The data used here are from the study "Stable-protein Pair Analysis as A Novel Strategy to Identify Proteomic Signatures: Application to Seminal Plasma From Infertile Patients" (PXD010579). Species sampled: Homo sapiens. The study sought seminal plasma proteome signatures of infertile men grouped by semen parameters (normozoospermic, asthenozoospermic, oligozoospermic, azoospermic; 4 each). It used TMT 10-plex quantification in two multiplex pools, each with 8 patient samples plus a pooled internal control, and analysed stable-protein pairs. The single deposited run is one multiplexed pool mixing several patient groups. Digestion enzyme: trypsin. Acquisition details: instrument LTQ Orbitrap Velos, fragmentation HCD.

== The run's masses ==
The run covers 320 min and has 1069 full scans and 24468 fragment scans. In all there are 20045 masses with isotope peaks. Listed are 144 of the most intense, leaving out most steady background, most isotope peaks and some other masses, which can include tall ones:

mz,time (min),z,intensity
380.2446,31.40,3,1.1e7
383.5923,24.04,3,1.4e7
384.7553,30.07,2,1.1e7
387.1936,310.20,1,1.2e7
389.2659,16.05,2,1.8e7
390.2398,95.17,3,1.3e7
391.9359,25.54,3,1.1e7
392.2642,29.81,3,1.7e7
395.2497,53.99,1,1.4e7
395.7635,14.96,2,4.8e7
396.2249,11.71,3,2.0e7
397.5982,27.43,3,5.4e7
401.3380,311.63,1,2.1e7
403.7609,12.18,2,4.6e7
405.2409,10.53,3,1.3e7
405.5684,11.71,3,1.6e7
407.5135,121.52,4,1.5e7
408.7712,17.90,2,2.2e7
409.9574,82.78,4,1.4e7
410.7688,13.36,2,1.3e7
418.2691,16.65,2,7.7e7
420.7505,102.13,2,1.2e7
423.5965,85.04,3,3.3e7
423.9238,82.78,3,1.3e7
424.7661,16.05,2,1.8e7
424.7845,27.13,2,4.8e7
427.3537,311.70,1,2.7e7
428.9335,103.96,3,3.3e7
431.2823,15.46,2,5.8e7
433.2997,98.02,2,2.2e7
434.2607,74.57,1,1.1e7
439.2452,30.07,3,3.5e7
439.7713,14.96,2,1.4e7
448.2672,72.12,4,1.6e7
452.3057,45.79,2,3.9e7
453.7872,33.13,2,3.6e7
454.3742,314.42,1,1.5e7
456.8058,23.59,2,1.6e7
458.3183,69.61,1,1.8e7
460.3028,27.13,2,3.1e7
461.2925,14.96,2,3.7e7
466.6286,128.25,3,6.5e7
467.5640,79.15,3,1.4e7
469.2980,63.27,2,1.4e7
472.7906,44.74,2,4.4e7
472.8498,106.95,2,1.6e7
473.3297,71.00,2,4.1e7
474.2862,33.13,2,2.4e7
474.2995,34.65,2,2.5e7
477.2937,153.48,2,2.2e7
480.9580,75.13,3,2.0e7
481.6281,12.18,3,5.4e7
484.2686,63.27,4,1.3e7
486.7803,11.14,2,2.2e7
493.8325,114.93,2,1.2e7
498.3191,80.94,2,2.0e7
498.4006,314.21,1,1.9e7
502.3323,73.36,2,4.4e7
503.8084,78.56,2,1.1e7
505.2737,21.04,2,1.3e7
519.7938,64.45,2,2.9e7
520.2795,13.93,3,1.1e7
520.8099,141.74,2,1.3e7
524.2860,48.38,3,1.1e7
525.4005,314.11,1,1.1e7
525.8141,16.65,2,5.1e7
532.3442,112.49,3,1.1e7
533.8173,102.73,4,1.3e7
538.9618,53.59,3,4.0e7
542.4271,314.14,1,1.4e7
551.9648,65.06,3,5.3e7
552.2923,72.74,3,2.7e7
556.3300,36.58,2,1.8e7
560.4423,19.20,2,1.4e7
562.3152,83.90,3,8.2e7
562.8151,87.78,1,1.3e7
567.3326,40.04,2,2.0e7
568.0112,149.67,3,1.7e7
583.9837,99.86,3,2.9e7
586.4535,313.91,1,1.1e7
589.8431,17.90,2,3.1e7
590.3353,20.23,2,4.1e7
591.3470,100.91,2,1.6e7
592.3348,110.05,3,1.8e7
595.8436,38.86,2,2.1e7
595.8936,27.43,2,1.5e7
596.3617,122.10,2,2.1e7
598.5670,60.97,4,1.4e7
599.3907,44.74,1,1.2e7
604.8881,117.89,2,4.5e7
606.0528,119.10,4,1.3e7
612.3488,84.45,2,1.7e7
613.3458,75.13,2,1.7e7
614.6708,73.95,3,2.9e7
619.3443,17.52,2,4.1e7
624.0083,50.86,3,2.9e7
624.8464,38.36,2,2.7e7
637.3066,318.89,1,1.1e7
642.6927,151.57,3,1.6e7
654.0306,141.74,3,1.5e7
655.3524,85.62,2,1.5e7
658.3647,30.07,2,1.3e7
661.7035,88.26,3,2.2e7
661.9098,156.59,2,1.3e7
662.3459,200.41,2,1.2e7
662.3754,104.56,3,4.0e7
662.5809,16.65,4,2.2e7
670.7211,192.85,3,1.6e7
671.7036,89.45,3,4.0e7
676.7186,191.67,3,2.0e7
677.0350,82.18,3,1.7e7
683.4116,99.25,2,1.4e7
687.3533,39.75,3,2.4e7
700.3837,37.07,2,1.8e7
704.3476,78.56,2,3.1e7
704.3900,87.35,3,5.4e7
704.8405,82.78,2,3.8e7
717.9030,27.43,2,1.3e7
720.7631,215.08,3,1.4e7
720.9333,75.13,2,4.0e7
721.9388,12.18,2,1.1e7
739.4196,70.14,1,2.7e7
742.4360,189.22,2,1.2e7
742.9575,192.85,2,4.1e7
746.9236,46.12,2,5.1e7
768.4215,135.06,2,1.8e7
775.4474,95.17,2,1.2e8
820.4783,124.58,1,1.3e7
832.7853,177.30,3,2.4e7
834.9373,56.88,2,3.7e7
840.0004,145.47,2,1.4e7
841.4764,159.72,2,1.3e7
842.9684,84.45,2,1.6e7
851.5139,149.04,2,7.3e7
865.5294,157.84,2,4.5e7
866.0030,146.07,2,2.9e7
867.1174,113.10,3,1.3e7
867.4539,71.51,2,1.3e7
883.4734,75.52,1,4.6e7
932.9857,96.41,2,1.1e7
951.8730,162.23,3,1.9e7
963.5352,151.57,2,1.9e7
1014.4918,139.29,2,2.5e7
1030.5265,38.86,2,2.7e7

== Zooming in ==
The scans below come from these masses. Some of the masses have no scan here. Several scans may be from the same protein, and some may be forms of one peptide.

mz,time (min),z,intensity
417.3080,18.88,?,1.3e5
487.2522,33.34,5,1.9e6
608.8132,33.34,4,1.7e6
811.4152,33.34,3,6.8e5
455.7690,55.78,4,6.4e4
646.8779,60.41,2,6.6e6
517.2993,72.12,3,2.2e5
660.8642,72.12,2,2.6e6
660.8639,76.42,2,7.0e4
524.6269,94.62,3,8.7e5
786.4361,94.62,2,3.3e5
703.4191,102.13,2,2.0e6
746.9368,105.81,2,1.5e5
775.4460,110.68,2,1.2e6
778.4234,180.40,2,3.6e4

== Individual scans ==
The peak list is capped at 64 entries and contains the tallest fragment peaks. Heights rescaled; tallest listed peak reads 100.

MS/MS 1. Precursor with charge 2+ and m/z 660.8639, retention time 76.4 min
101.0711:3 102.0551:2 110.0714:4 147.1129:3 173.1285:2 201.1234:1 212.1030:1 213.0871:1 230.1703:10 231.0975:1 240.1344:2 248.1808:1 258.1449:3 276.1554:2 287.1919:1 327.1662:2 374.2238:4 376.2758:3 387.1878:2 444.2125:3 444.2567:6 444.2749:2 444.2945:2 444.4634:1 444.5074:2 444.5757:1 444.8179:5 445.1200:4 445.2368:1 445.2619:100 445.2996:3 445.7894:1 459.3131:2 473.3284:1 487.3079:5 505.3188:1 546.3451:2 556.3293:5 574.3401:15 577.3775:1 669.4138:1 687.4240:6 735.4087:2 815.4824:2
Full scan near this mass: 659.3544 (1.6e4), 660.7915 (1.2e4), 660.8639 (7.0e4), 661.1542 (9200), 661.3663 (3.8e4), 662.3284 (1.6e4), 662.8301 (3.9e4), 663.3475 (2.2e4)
Rank 1: GSISIQTEEK[+229.1629] (confidence 75%)
Protein: Semenogelin-2 (SEMG2, Q02383), if the peptide is right
What each peak is:
101.07  Q immonium
102.06  E immonium
230.17  cleaved tag
240.13  b3-H2O
258.14  b3
327.17  b4-H2O
376.28  y1
487.31  y2-H2O
505.32  y2
735.41  y4

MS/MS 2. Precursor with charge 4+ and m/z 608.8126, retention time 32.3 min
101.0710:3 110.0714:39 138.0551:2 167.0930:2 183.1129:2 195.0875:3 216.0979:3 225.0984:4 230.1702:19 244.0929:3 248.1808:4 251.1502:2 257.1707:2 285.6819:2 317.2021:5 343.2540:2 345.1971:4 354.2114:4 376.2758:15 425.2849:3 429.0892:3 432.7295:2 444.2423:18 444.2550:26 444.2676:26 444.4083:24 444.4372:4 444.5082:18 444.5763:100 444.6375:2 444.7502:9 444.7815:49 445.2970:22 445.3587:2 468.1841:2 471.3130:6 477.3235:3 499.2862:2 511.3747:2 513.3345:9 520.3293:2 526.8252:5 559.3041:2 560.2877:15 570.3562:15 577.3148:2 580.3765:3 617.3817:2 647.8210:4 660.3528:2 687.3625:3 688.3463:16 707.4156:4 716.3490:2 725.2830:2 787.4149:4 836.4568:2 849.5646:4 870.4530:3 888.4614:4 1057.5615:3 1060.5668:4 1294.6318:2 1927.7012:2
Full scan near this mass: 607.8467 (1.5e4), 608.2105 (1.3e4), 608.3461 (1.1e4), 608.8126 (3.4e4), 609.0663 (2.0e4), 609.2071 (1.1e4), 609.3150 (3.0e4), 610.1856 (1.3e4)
Rank 1: [+229.1629]-SQN[+0.9840]QVTIHSQDQEHGHK[+229.1629] (confidence 85%) or [+229.1629]-SQ[+0.9840]NQVTIHSQDQEHGHK[+229.1629] (confidence 5%)
Same sequence; the site is what is uncertain.
Protein: Semenogelin-2 (SEMG2, Q02383)
What each peak is (first sequence):
101.07  Q immonium
110.07  H immonium
230.17  cleaved tag
257.17  y2(2+)
285.68  y3(2+)
317.20  b1
354.21  y4(2+)
376.28  y1
468.18  internal HSQD
513.33  y2
560.29  b3
570.36  y3
647.82  y9(2+)
660.35  a4
688.35  b4
707.42  y4
716.35  y10(2+)
787.41  b5
836.46  y5
870.45  b6-H2O
888.46  b6
1294.63  y9

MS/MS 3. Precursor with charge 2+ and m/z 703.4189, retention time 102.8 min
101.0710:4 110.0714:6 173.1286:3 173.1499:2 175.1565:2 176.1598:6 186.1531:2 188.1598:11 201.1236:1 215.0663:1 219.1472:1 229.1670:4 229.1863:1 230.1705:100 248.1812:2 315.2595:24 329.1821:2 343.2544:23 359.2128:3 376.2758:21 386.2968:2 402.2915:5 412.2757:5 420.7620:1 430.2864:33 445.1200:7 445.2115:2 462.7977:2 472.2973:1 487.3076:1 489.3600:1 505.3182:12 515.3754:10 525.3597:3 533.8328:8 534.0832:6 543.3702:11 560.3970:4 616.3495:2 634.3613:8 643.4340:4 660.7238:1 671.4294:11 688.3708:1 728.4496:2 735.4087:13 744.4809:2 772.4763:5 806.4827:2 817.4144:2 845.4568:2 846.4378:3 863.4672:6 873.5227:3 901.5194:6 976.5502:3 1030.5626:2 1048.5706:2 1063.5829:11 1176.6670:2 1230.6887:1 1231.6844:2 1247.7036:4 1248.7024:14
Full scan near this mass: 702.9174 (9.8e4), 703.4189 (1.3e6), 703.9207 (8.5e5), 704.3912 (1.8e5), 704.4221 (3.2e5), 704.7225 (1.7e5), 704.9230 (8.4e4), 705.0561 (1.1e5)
Rank 1: [+229.1629]-ISIQTEEK[+229.1629] (confidence 99%)
Protein: Semenogelin-2 (SEMG2, Q02383)
What each peak is:
101.07  Q immonium
173.13  internal SI-CO
201.12  internal SI
230.17  cleaved tag
315.26  a1
329.18  internal SIQ
343.25  b1
376.28  y1
402.29  a2
412.28  b2-H2O
430.29  b2
487.31  y2-H2O
505.32  y2
515.38  a3
525.36  b3-H2O
543.37  b3
616.35  y3-H2O
634.36  y3
643.43  a4
671.43  b4
735.41  y4
744.48  a5
772.48  b5
845.46  y5-H2O
846.44  y5-NH3
863.47  y5
873.52  a6
901.52  b6
976.55  y6
1030.56  b7
1063.58  y7

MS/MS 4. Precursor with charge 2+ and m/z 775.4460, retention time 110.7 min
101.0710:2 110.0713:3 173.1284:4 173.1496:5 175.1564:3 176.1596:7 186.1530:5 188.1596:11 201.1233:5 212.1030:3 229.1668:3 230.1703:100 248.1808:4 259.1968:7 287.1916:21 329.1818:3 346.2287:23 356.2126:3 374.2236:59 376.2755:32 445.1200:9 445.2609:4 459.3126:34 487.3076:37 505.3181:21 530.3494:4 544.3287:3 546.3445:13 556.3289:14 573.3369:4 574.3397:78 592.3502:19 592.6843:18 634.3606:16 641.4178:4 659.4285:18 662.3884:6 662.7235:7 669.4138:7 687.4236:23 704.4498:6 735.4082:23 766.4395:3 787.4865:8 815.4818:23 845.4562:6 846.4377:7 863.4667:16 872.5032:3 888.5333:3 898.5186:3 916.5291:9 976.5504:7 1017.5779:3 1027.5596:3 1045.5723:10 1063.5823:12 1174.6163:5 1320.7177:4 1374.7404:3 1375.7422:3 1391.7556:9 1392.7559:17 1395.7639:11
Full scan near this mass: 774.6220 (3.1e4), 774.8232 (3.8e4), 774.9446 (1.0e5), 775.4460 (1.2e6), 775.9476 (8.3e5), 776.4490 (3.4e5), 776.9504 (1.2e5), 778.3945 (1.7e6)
Relative to scan 3, this peptide measures about 144.05 Da heavier. Recurring here: scan 3's y1, y2, y3, y4, y5, y6 and y7. Shifted by that mass: that scan's b1 to 487.31 (b3 here), b2 to 574.34 (b4 here), b3 to 687.42 (b5 here), b4 to 815.48 (b6 here), b5 to 916.53 (b7 here).
Rank 1: [+229.1629]-GSISIQTEEK[+229.1629] (confidence 99%)
Protein: Semenogelin-2 (SEMG2, Q02383)
What each peak is:
101.07  Q immonium
173.13  internal SI-CO
201.12  internal SI
230.17  cleaved tag
259.20  a1
287.19  b1
329.18  internal SIQ
346.23  a2
356.21  b2-H2O
374.22  b2
376.28  y1
459.31  a3
487.31  b3
505.32  y2
546.34  a4
556.33  b4-H2O
574.34  b4
634.36  y3
659.43  a5
669.41  b5-H2O
687.42  b5
735.41  y4
766.44  prec-H2O(2+)
787.49  a6
815.48  b6
845.46  y5-H2O
846.44  y5-NH3
863.47  y5
888.53  a7
898.52  b7-H2O
916.53  b7
976.55  y6
1017.58  a8
1027.56  b8-H2O
1045.57  b8
1063.58  y7
1174.62  b9

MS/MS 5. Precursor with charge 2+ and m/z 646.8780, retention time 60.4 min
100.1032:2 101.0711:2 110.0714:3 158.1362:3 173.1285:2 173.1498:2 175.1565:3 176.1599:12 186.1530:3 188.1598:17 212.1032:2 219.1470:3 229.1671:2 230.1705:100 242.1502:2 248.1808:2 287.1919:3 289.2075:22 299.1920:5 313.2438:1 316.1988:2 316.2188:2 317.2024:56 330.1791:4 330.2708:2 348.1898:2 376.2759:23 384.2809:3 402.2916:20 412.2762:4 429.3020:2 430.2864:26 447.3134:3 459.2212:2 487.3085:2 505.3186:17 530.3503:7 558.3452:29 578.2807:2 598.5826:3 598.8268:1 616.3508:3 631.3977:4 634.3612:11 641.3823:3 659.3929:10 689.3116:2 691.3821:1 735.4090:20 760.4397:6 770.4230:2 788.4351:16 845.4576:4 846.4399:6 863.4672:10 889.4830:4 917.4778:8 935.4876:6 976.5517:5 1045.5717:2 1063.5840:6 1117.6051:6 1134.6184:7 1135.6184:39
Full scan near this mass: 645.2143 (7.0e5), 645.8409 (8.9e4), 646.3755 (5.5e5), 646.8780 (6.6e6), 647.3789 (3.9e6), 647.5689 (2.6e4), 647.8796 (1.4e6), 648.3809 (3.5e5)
Against scan 3, the neutral mass is about 113.08 Da lighter. Recurring here: scan 3's y1, y2, y3, y4, y5 and y6. Moved by the same mass: that scan's b2 to 317.20 (b1 here), b3 to 430.29 (b2 here), b4 to 558.35 (b3 here), b5 to 659.39 (b4 here), b6 to 788.44 (b5 here).
Rank 1: [+229.1629]-SIQTEEK[+229.1629] (confidence 99%)
Protein: Semenogelin-2 (SEMG2, Q02383) (or a close relative)
What each peak is:
101.07  Q immonium
230.17  cleaved tag
242.15  internal IQ
289.21  a1
317.20  b1
376.28  y1
402.29  a2
412.28  b2-H2O
430.29  b2
487.31  y2-H2O
505.32  y2
530.35  a3
558.35  b3
616.35  y3-H2O
631.40  a4
634.36  y3
641.38  b4-H2O
659.39  b4
735.41  y4
760.44  a5
770.42  b5-H2O
788.44  b5
845.46  y5-H2O
846.44  y5-NH3
863.47  y5
889.48  a6
917.48  b6
976.55  y6

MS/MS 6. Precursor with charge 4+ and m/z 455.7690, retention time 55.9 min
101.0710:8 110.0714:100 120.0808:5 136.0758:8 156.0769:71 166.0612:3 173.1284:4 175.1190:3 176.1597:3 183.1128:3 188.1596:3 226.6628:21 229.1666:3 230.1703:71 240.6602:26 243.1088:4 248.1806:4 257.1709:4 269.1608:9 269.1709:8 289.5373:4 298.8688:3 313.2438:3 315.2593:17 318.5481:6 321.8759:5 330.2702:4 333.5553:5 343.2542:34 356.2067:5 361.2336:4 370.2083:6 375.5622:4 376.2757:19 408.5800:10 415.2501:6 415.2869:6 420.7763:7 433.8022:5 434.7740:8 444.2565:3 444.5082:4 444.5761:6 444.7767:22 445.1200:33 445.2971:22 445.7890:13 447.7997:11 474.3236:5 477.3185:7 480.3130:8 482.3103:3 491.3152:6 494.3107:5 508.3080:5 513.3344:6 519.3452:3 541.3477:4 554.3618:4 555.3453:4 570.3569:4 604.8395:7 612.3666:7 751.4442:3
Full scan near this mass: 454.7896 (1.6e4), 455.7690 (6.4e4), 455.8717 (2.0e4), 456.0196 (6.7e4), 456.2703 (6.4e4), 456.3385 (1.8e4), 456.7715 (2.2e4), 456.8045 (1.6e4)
Rank 1: [+229.1629]-IHGK[+229.1629]SQNQVTIH (confidence 99%)
Protein: Semenogelin-2 (SEMG2, Q02383)
What each peak is:
101.07  Q immonium
110.07  H immonium
156.08  y1
230.17  cleaved tag
240.66  b2(2+)
243.11  internal QN
269.16  y2
269.17  b3(2+)
298.87  b4(3+)
315.26  a1
343.25  b1
370.21  y3
408.58  b7(3+)
415.29  internal GK[+229.1629]
445.30  internal K[+229.1629]S
447.80  b4(2+)
480.31  b2
482.31  b5-H2O(2+)
491.32  b5(2+)
555.35  b6(2+)
612.37  b7(2+)

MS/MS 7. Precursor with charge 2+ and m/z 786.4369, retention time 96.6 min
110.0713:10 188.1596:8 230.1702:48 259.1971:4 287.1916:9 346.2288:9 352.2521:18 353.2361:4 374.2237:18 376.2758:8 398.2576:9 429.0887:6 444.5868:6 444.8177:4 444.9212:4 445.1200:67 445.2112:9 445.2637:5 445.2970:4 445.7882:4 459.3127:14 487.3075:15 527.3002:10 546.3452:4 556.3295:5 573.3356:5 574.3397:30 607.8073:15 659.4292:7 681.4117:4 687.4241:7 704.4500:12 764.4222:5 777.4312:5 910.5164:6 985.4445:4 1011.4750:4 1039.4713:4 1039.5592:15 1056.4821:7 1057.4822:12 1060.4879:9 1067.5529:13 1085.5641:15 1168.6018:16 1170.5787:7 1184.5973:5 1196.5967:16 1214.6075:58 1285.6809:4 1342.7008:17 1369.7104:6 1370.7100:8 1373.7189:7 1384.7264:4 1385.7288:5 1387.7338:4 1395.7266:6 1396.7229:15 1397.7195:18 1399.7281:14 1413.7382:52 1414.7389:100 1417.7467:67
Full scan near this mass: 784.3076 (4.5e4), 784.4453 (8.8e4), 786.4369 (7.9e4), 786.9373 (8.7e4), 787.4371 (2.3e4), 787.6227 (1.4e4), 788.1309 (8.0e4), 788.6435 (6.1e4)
Against scan 4, the neutral mass is about 21.98 Da heavier. The peaks in common include that scan's b1, b2, b3, b4, b5 and y1. Shifted by that mass: that scan's b8 to 1067.55, b9 to 1196.60, y7 to 1085.56.
Rank 1: [+229.1629]-GSISIQTEEK[+229.1629] with a sodium ion in place of a proton (+21.982 Da) (unlocalised) (confidence 90%)
Protein: Semenogelin-2 (SEMG2, Q02383)
What each peak is:
230.17  cleaved tag
259.20  a1
287.19  b1
346.23  a2
374.22  b2
376.28  y1
459.31  a3
487.31  b3
546.35  a4
556.33  b4-H2O
574.34  b4
659.43  a5
687.42  b5
777.43  prec-H2O(2+)
1039.56  a8
1067.55  b8
1085.56  y7
1168.60  a9
1196.60  b9
1285.68  y9

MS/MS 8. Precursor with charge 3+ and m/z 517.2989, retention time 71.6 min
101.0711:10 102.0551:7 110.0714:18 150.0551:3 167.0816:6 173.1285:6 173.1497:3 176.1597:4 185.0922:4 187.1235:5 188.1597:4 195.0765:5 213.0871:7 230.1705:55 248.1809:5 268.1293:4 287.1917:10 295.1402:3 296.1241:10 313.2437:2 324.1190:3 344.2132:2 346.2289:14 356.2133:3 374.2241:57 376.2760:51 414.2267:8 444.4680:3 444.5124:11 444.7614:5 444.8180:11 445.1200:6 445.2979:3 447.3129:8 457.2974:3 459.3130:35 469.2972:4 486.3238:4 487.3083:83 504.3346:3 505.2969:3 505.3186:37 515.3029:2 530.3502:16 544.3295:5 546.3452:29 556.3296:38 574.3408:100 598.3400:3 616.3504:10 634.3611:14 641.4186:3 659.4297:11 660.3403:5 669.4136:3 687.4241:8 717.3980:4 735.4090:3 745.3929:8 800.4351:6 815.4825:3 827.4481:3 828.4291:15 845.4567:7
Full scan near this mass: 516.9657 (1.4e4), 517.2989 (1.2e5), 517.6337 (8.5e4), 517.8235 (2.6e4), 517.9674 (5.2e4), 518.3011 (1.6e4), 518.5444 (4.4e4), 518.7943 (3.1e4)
Same neutral mass as scan 4, at another charge, but 39 min earlier. Shared peaks include scan 4's b3, b4, b5, b6, y1, y2, y3 and y4.
Rank 1: [+229.1629]-GSISIQTEEK[+229.1629] (confidence 99%)
Protein: Semenogelin-2 (SEMG2, Q02383)
What each peak is:
101.07  Q immonium
102.06  E immonium
230.17  cleaved tag
287.19  b1
346.23  a2
356.21  b2-H2O
374.22  b2
376.28  y1
459.31  a3
469.30  b3-H2O
487.31  b3
505.32  y2
546.35  a4
556.33  b4-H2O
574.34  b4
616.35  y3-H2O
634.36  y3
659.43  a5
669.41  b5-H2O
687.42  b5
717.40  y4-H2O
735.41  y4
815.48  b6
845.46  y5-H2O

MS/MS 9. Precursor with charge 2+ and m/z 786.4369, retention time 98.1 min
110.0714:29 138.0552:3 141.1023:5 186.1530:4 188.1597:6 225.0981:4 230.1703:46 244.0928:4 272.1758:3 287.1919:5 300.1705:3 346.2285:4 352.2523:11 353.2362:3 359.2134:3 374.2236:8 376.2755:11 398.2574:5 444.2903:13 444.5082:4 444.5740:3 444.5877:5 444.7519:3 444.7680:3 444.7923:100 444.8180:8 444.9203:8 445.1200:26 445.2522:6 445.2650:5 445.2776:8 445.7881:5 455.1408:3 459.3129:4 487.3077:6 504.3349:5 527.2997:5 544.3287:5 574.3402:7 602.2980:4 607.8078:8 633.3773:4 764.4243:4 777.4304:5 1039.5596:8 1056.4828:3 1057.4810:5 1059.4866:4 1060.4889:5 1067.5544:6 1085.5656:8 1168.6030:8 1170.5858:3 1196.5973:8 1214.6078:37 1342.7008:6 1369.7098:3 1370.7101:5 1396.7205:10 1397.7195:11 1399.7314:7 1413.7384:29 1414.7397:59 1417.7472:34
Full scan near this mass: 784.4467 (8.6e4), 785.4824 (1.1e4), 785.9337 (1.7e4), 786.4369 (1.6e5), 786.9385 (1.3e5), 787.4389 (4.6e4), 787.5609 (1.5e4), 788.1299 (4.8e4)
Rank 1: [+229.1629]-GSISIQTEEK[+229.1629] with a sodium ion in place of a proton (+21.982 Da); the site is not settled (confidence 40%)
Protein: Semenogelin-2 (SEMG2, Q02383), if the peptide is right
What each peak is:
230.17  cleaved tag
287.19  b1
346.23  a2
374.22  b2
376.28  y1
459.31  a3
487.31  b3
574.34  b4
777.43  prec-H2O(2+)
1039.56  a8
1067.55  b8
1085.57  y7
1168.60  a9
1196.60  b9

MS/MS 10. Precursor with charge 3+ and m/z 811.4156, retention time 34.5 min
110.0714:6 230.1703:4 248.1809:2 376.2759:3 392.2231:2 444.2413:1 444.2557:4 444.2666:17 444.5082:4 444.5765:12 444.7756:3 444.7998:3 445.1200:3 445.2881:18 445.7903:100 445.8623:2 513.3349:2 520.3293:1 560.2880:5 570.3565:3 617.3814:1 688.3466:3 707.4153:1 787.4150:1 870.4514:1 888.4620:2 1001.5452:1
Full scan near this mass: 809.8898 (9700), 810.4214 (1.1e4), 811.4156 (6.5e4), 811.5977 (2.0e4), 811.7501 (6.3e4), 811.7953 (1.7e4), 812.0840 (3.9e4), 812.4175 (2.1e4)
Same neutral mass as scan 2, in a different charge state, but 2 min later. Shared peaks include that scan's b3, b4, b5, b6, y1, y2, y3 and y4.
Rank 1: [+229.1629]-SQN[+0.9840]QVTIHSQDQEHGHK[+229.1629] (confidence 80%) or [+229.1629]-SQ[+0.9840]NQVTIHSQDQEHGHK[+229.1629] (confidence 10%)
Same sequence; the site is what is uncertain.
Protein: Semenogelin-2 (SEMG2, Q02383)
What each peak is (first sequence):
110.07  H immonium
230.17  cleaved tag
376.28  y1
513.33  y2
560.29  b3
570.36  y3
688.35  b4
707.42  y4
787.42  b5
870.45  b6-H2O
888.46  b6
1001.55  b7

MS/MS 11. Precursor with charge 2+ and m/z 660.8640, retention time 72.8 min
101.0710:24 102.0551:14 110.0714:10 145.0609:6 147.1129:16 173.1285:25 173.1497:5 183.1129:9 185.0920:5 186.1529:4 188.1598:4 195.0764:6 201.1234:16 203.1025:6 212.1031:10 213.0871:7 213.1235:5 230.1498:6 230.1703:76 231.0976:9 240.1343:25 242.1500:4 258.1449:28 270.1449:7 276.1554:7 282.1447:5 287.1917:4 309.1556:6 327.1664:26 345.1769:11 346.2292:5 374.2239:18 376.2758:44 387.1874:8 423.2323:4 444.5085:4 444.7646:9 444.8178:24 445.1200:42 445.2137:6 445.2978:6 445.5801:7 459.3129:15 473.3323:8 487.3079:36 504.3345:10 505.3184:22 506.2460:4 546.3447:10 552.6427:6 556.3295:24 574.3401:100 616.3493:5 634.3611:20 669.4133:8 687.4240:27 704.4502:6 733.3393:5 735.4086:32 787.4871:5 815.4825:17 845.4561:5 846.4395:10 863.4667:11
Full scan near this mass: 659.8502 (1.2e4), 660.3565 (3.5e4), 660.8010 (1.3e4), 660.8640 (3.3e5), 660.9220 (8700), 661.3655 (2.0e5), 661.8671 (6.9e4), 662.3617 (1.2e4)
Relative to scan 8, this peptide measures about 229.16 Da lighter. Recurring here: that scan's y1, y2, y3 and y4. Shifted by that mass: that scan's b2 to 145.06, b3 to 258.14, b4 to 345.18.
Rank 1: GSISIQTEEK[+229.1629] (confidence 99%)
Protein: Semenogelin-2 (SEMG2, Q02383)
What each peak is:
101.07  Q immonium
102.06  E immonium
145.06  b2
230.15  a3
230.17  cleaved tag
240.13  b3-H2O
258.14  b3
327.17  b4-H2O
345.18  b4
376.28  y1
423.23  y5-H2O(2+)
487.31  y2-H2O
505.32  y2
616.35  y3-H2O
634.36  y3
735.41  y4
845.46  y5-H2O
846.44  y5-NH3
863.47  y5

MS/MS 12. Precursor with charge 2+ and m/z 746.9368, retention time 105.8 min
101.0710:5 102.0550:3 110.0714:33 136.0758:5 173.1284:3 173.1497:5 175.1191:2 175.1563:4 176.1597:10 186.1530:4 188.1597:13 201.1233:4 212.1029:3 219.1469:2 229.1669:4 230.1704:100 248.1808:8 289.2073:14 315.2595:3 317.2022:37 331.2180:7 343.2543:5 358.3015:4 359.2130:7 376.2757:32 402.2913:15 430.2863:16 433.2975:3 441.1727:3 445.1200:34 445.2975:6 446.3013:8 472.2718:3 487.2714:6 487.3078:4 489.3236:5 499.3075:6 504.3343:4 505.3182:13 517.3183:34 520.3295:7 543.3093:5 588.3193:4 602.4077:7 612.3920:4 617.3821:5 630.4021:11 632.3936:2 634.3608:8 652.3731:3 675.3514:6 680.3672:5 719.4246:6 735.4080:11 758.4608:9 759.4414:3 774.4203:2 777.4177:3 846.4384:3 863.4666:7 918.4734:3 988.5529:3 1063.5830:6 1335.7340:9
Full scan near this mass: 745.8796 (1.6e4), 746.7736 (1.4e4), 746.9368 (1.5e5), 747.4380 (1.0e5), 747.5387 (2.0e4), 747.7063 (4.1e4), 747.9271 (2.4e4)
Relative to scan 8, the neutral mass is about 57.02 Da lighter. Recurring here: scan 8's y1, y2, y3 and y4. Shifted by that mass: scan 8's b2 to 317.20 (b1 here), b3 to 430.29 (b2 here), b4 to 517.32 (b3 here), b5 to 630.40 (b4 here), b6 to 758.46 (b5 here).
Rank 1: [+229.1629]-SISIQTEEK[+229.1629] (confidence 99%)
Protein: Semenogelin-2 (SEMG2, Q02383)
What each peak is:
101.07  Q immonium
102.06  E immonium
230.17  cleaved tag
289.21  a1
317.20  b1
376.28  y1
402.29  a2
430.29  b2
487.31  y2-H2O
489.32  a3
499.31  b3-H2O
505.32  y2
517.32  b3
602.41  a4
612.39  b4-H2O
630.40  b4
634.36  y3
735.41  y4
758.46  b5
846.44  y5-NH3
863.47  y5
988.55  b7
1063.58  y7

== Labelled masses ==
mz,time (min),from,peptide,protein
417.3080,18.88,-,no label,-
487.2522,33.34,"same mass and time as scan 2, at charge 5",[+229.1629]-SQN[+0.9840]QVTIHSQDQEHGHK[+229.1629] (site uncertain),SEMG2
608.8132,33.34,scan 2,[+229.1629]-SQN[+0.9840]QVTIHSQDQEHGHK[+229.1629] (site uncertain),SEMG2
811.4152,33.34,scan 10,[+229.1629]-SQN[+0.9840]QVTIHSQDQEHGHK[+229.1629] (site uncertain),SEMG2
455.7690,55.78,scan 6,[+229.1629]-IHGK[+229.1629]SQNQVTIH,SEMG2
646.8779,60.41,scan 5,[+229.1629]-SIQTEEK[+229.1629],SEMG2 (or a close relative)
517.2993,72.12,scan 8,[+229.1629]-GSISIQTEEK[+229.1629],SEMG2
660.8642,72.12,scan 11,GSISIQTEEK[+229.1629],SEMG2
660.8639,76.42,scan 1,GSISIQTEEK[+229.1629] (uncertain),"SEMG2, if the peptide is right"
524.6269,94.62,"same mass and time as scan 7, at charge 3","[+229.1629]-GSISIQTEEK[+229.1629] plus a sodium ion in place of a proton (+21.982 Da), site not determined",SEMG2
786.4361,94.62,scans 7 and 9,[+229.1629]-GSISIQTEEK[+229.1629] + a sodium ion in place of a proton (+21.982 Da) (site open),SEMG2
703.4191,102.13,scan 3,[+229.1629]-ISIQTEEK[+229.1629],SEMG2
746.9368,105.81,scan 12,[+229.1629]-SISIQTEEK[+229.1629],SEMG2
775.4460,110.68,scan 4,[+229.1629]-GSISIQTEEK[+229.1629],SEMG2
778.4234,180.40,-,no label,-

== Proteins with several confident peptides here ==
- Scans 2, 3, 4, 5, 6, 7, 8, 10, 11 and 12: 6 peptides of Semenogelin-2 (SEMG2, Q02383). These scans cover residues 312-342 of its 582 residues. 1 of the peptides could also come from a close relative. Scans 1 and 9 may belong here too.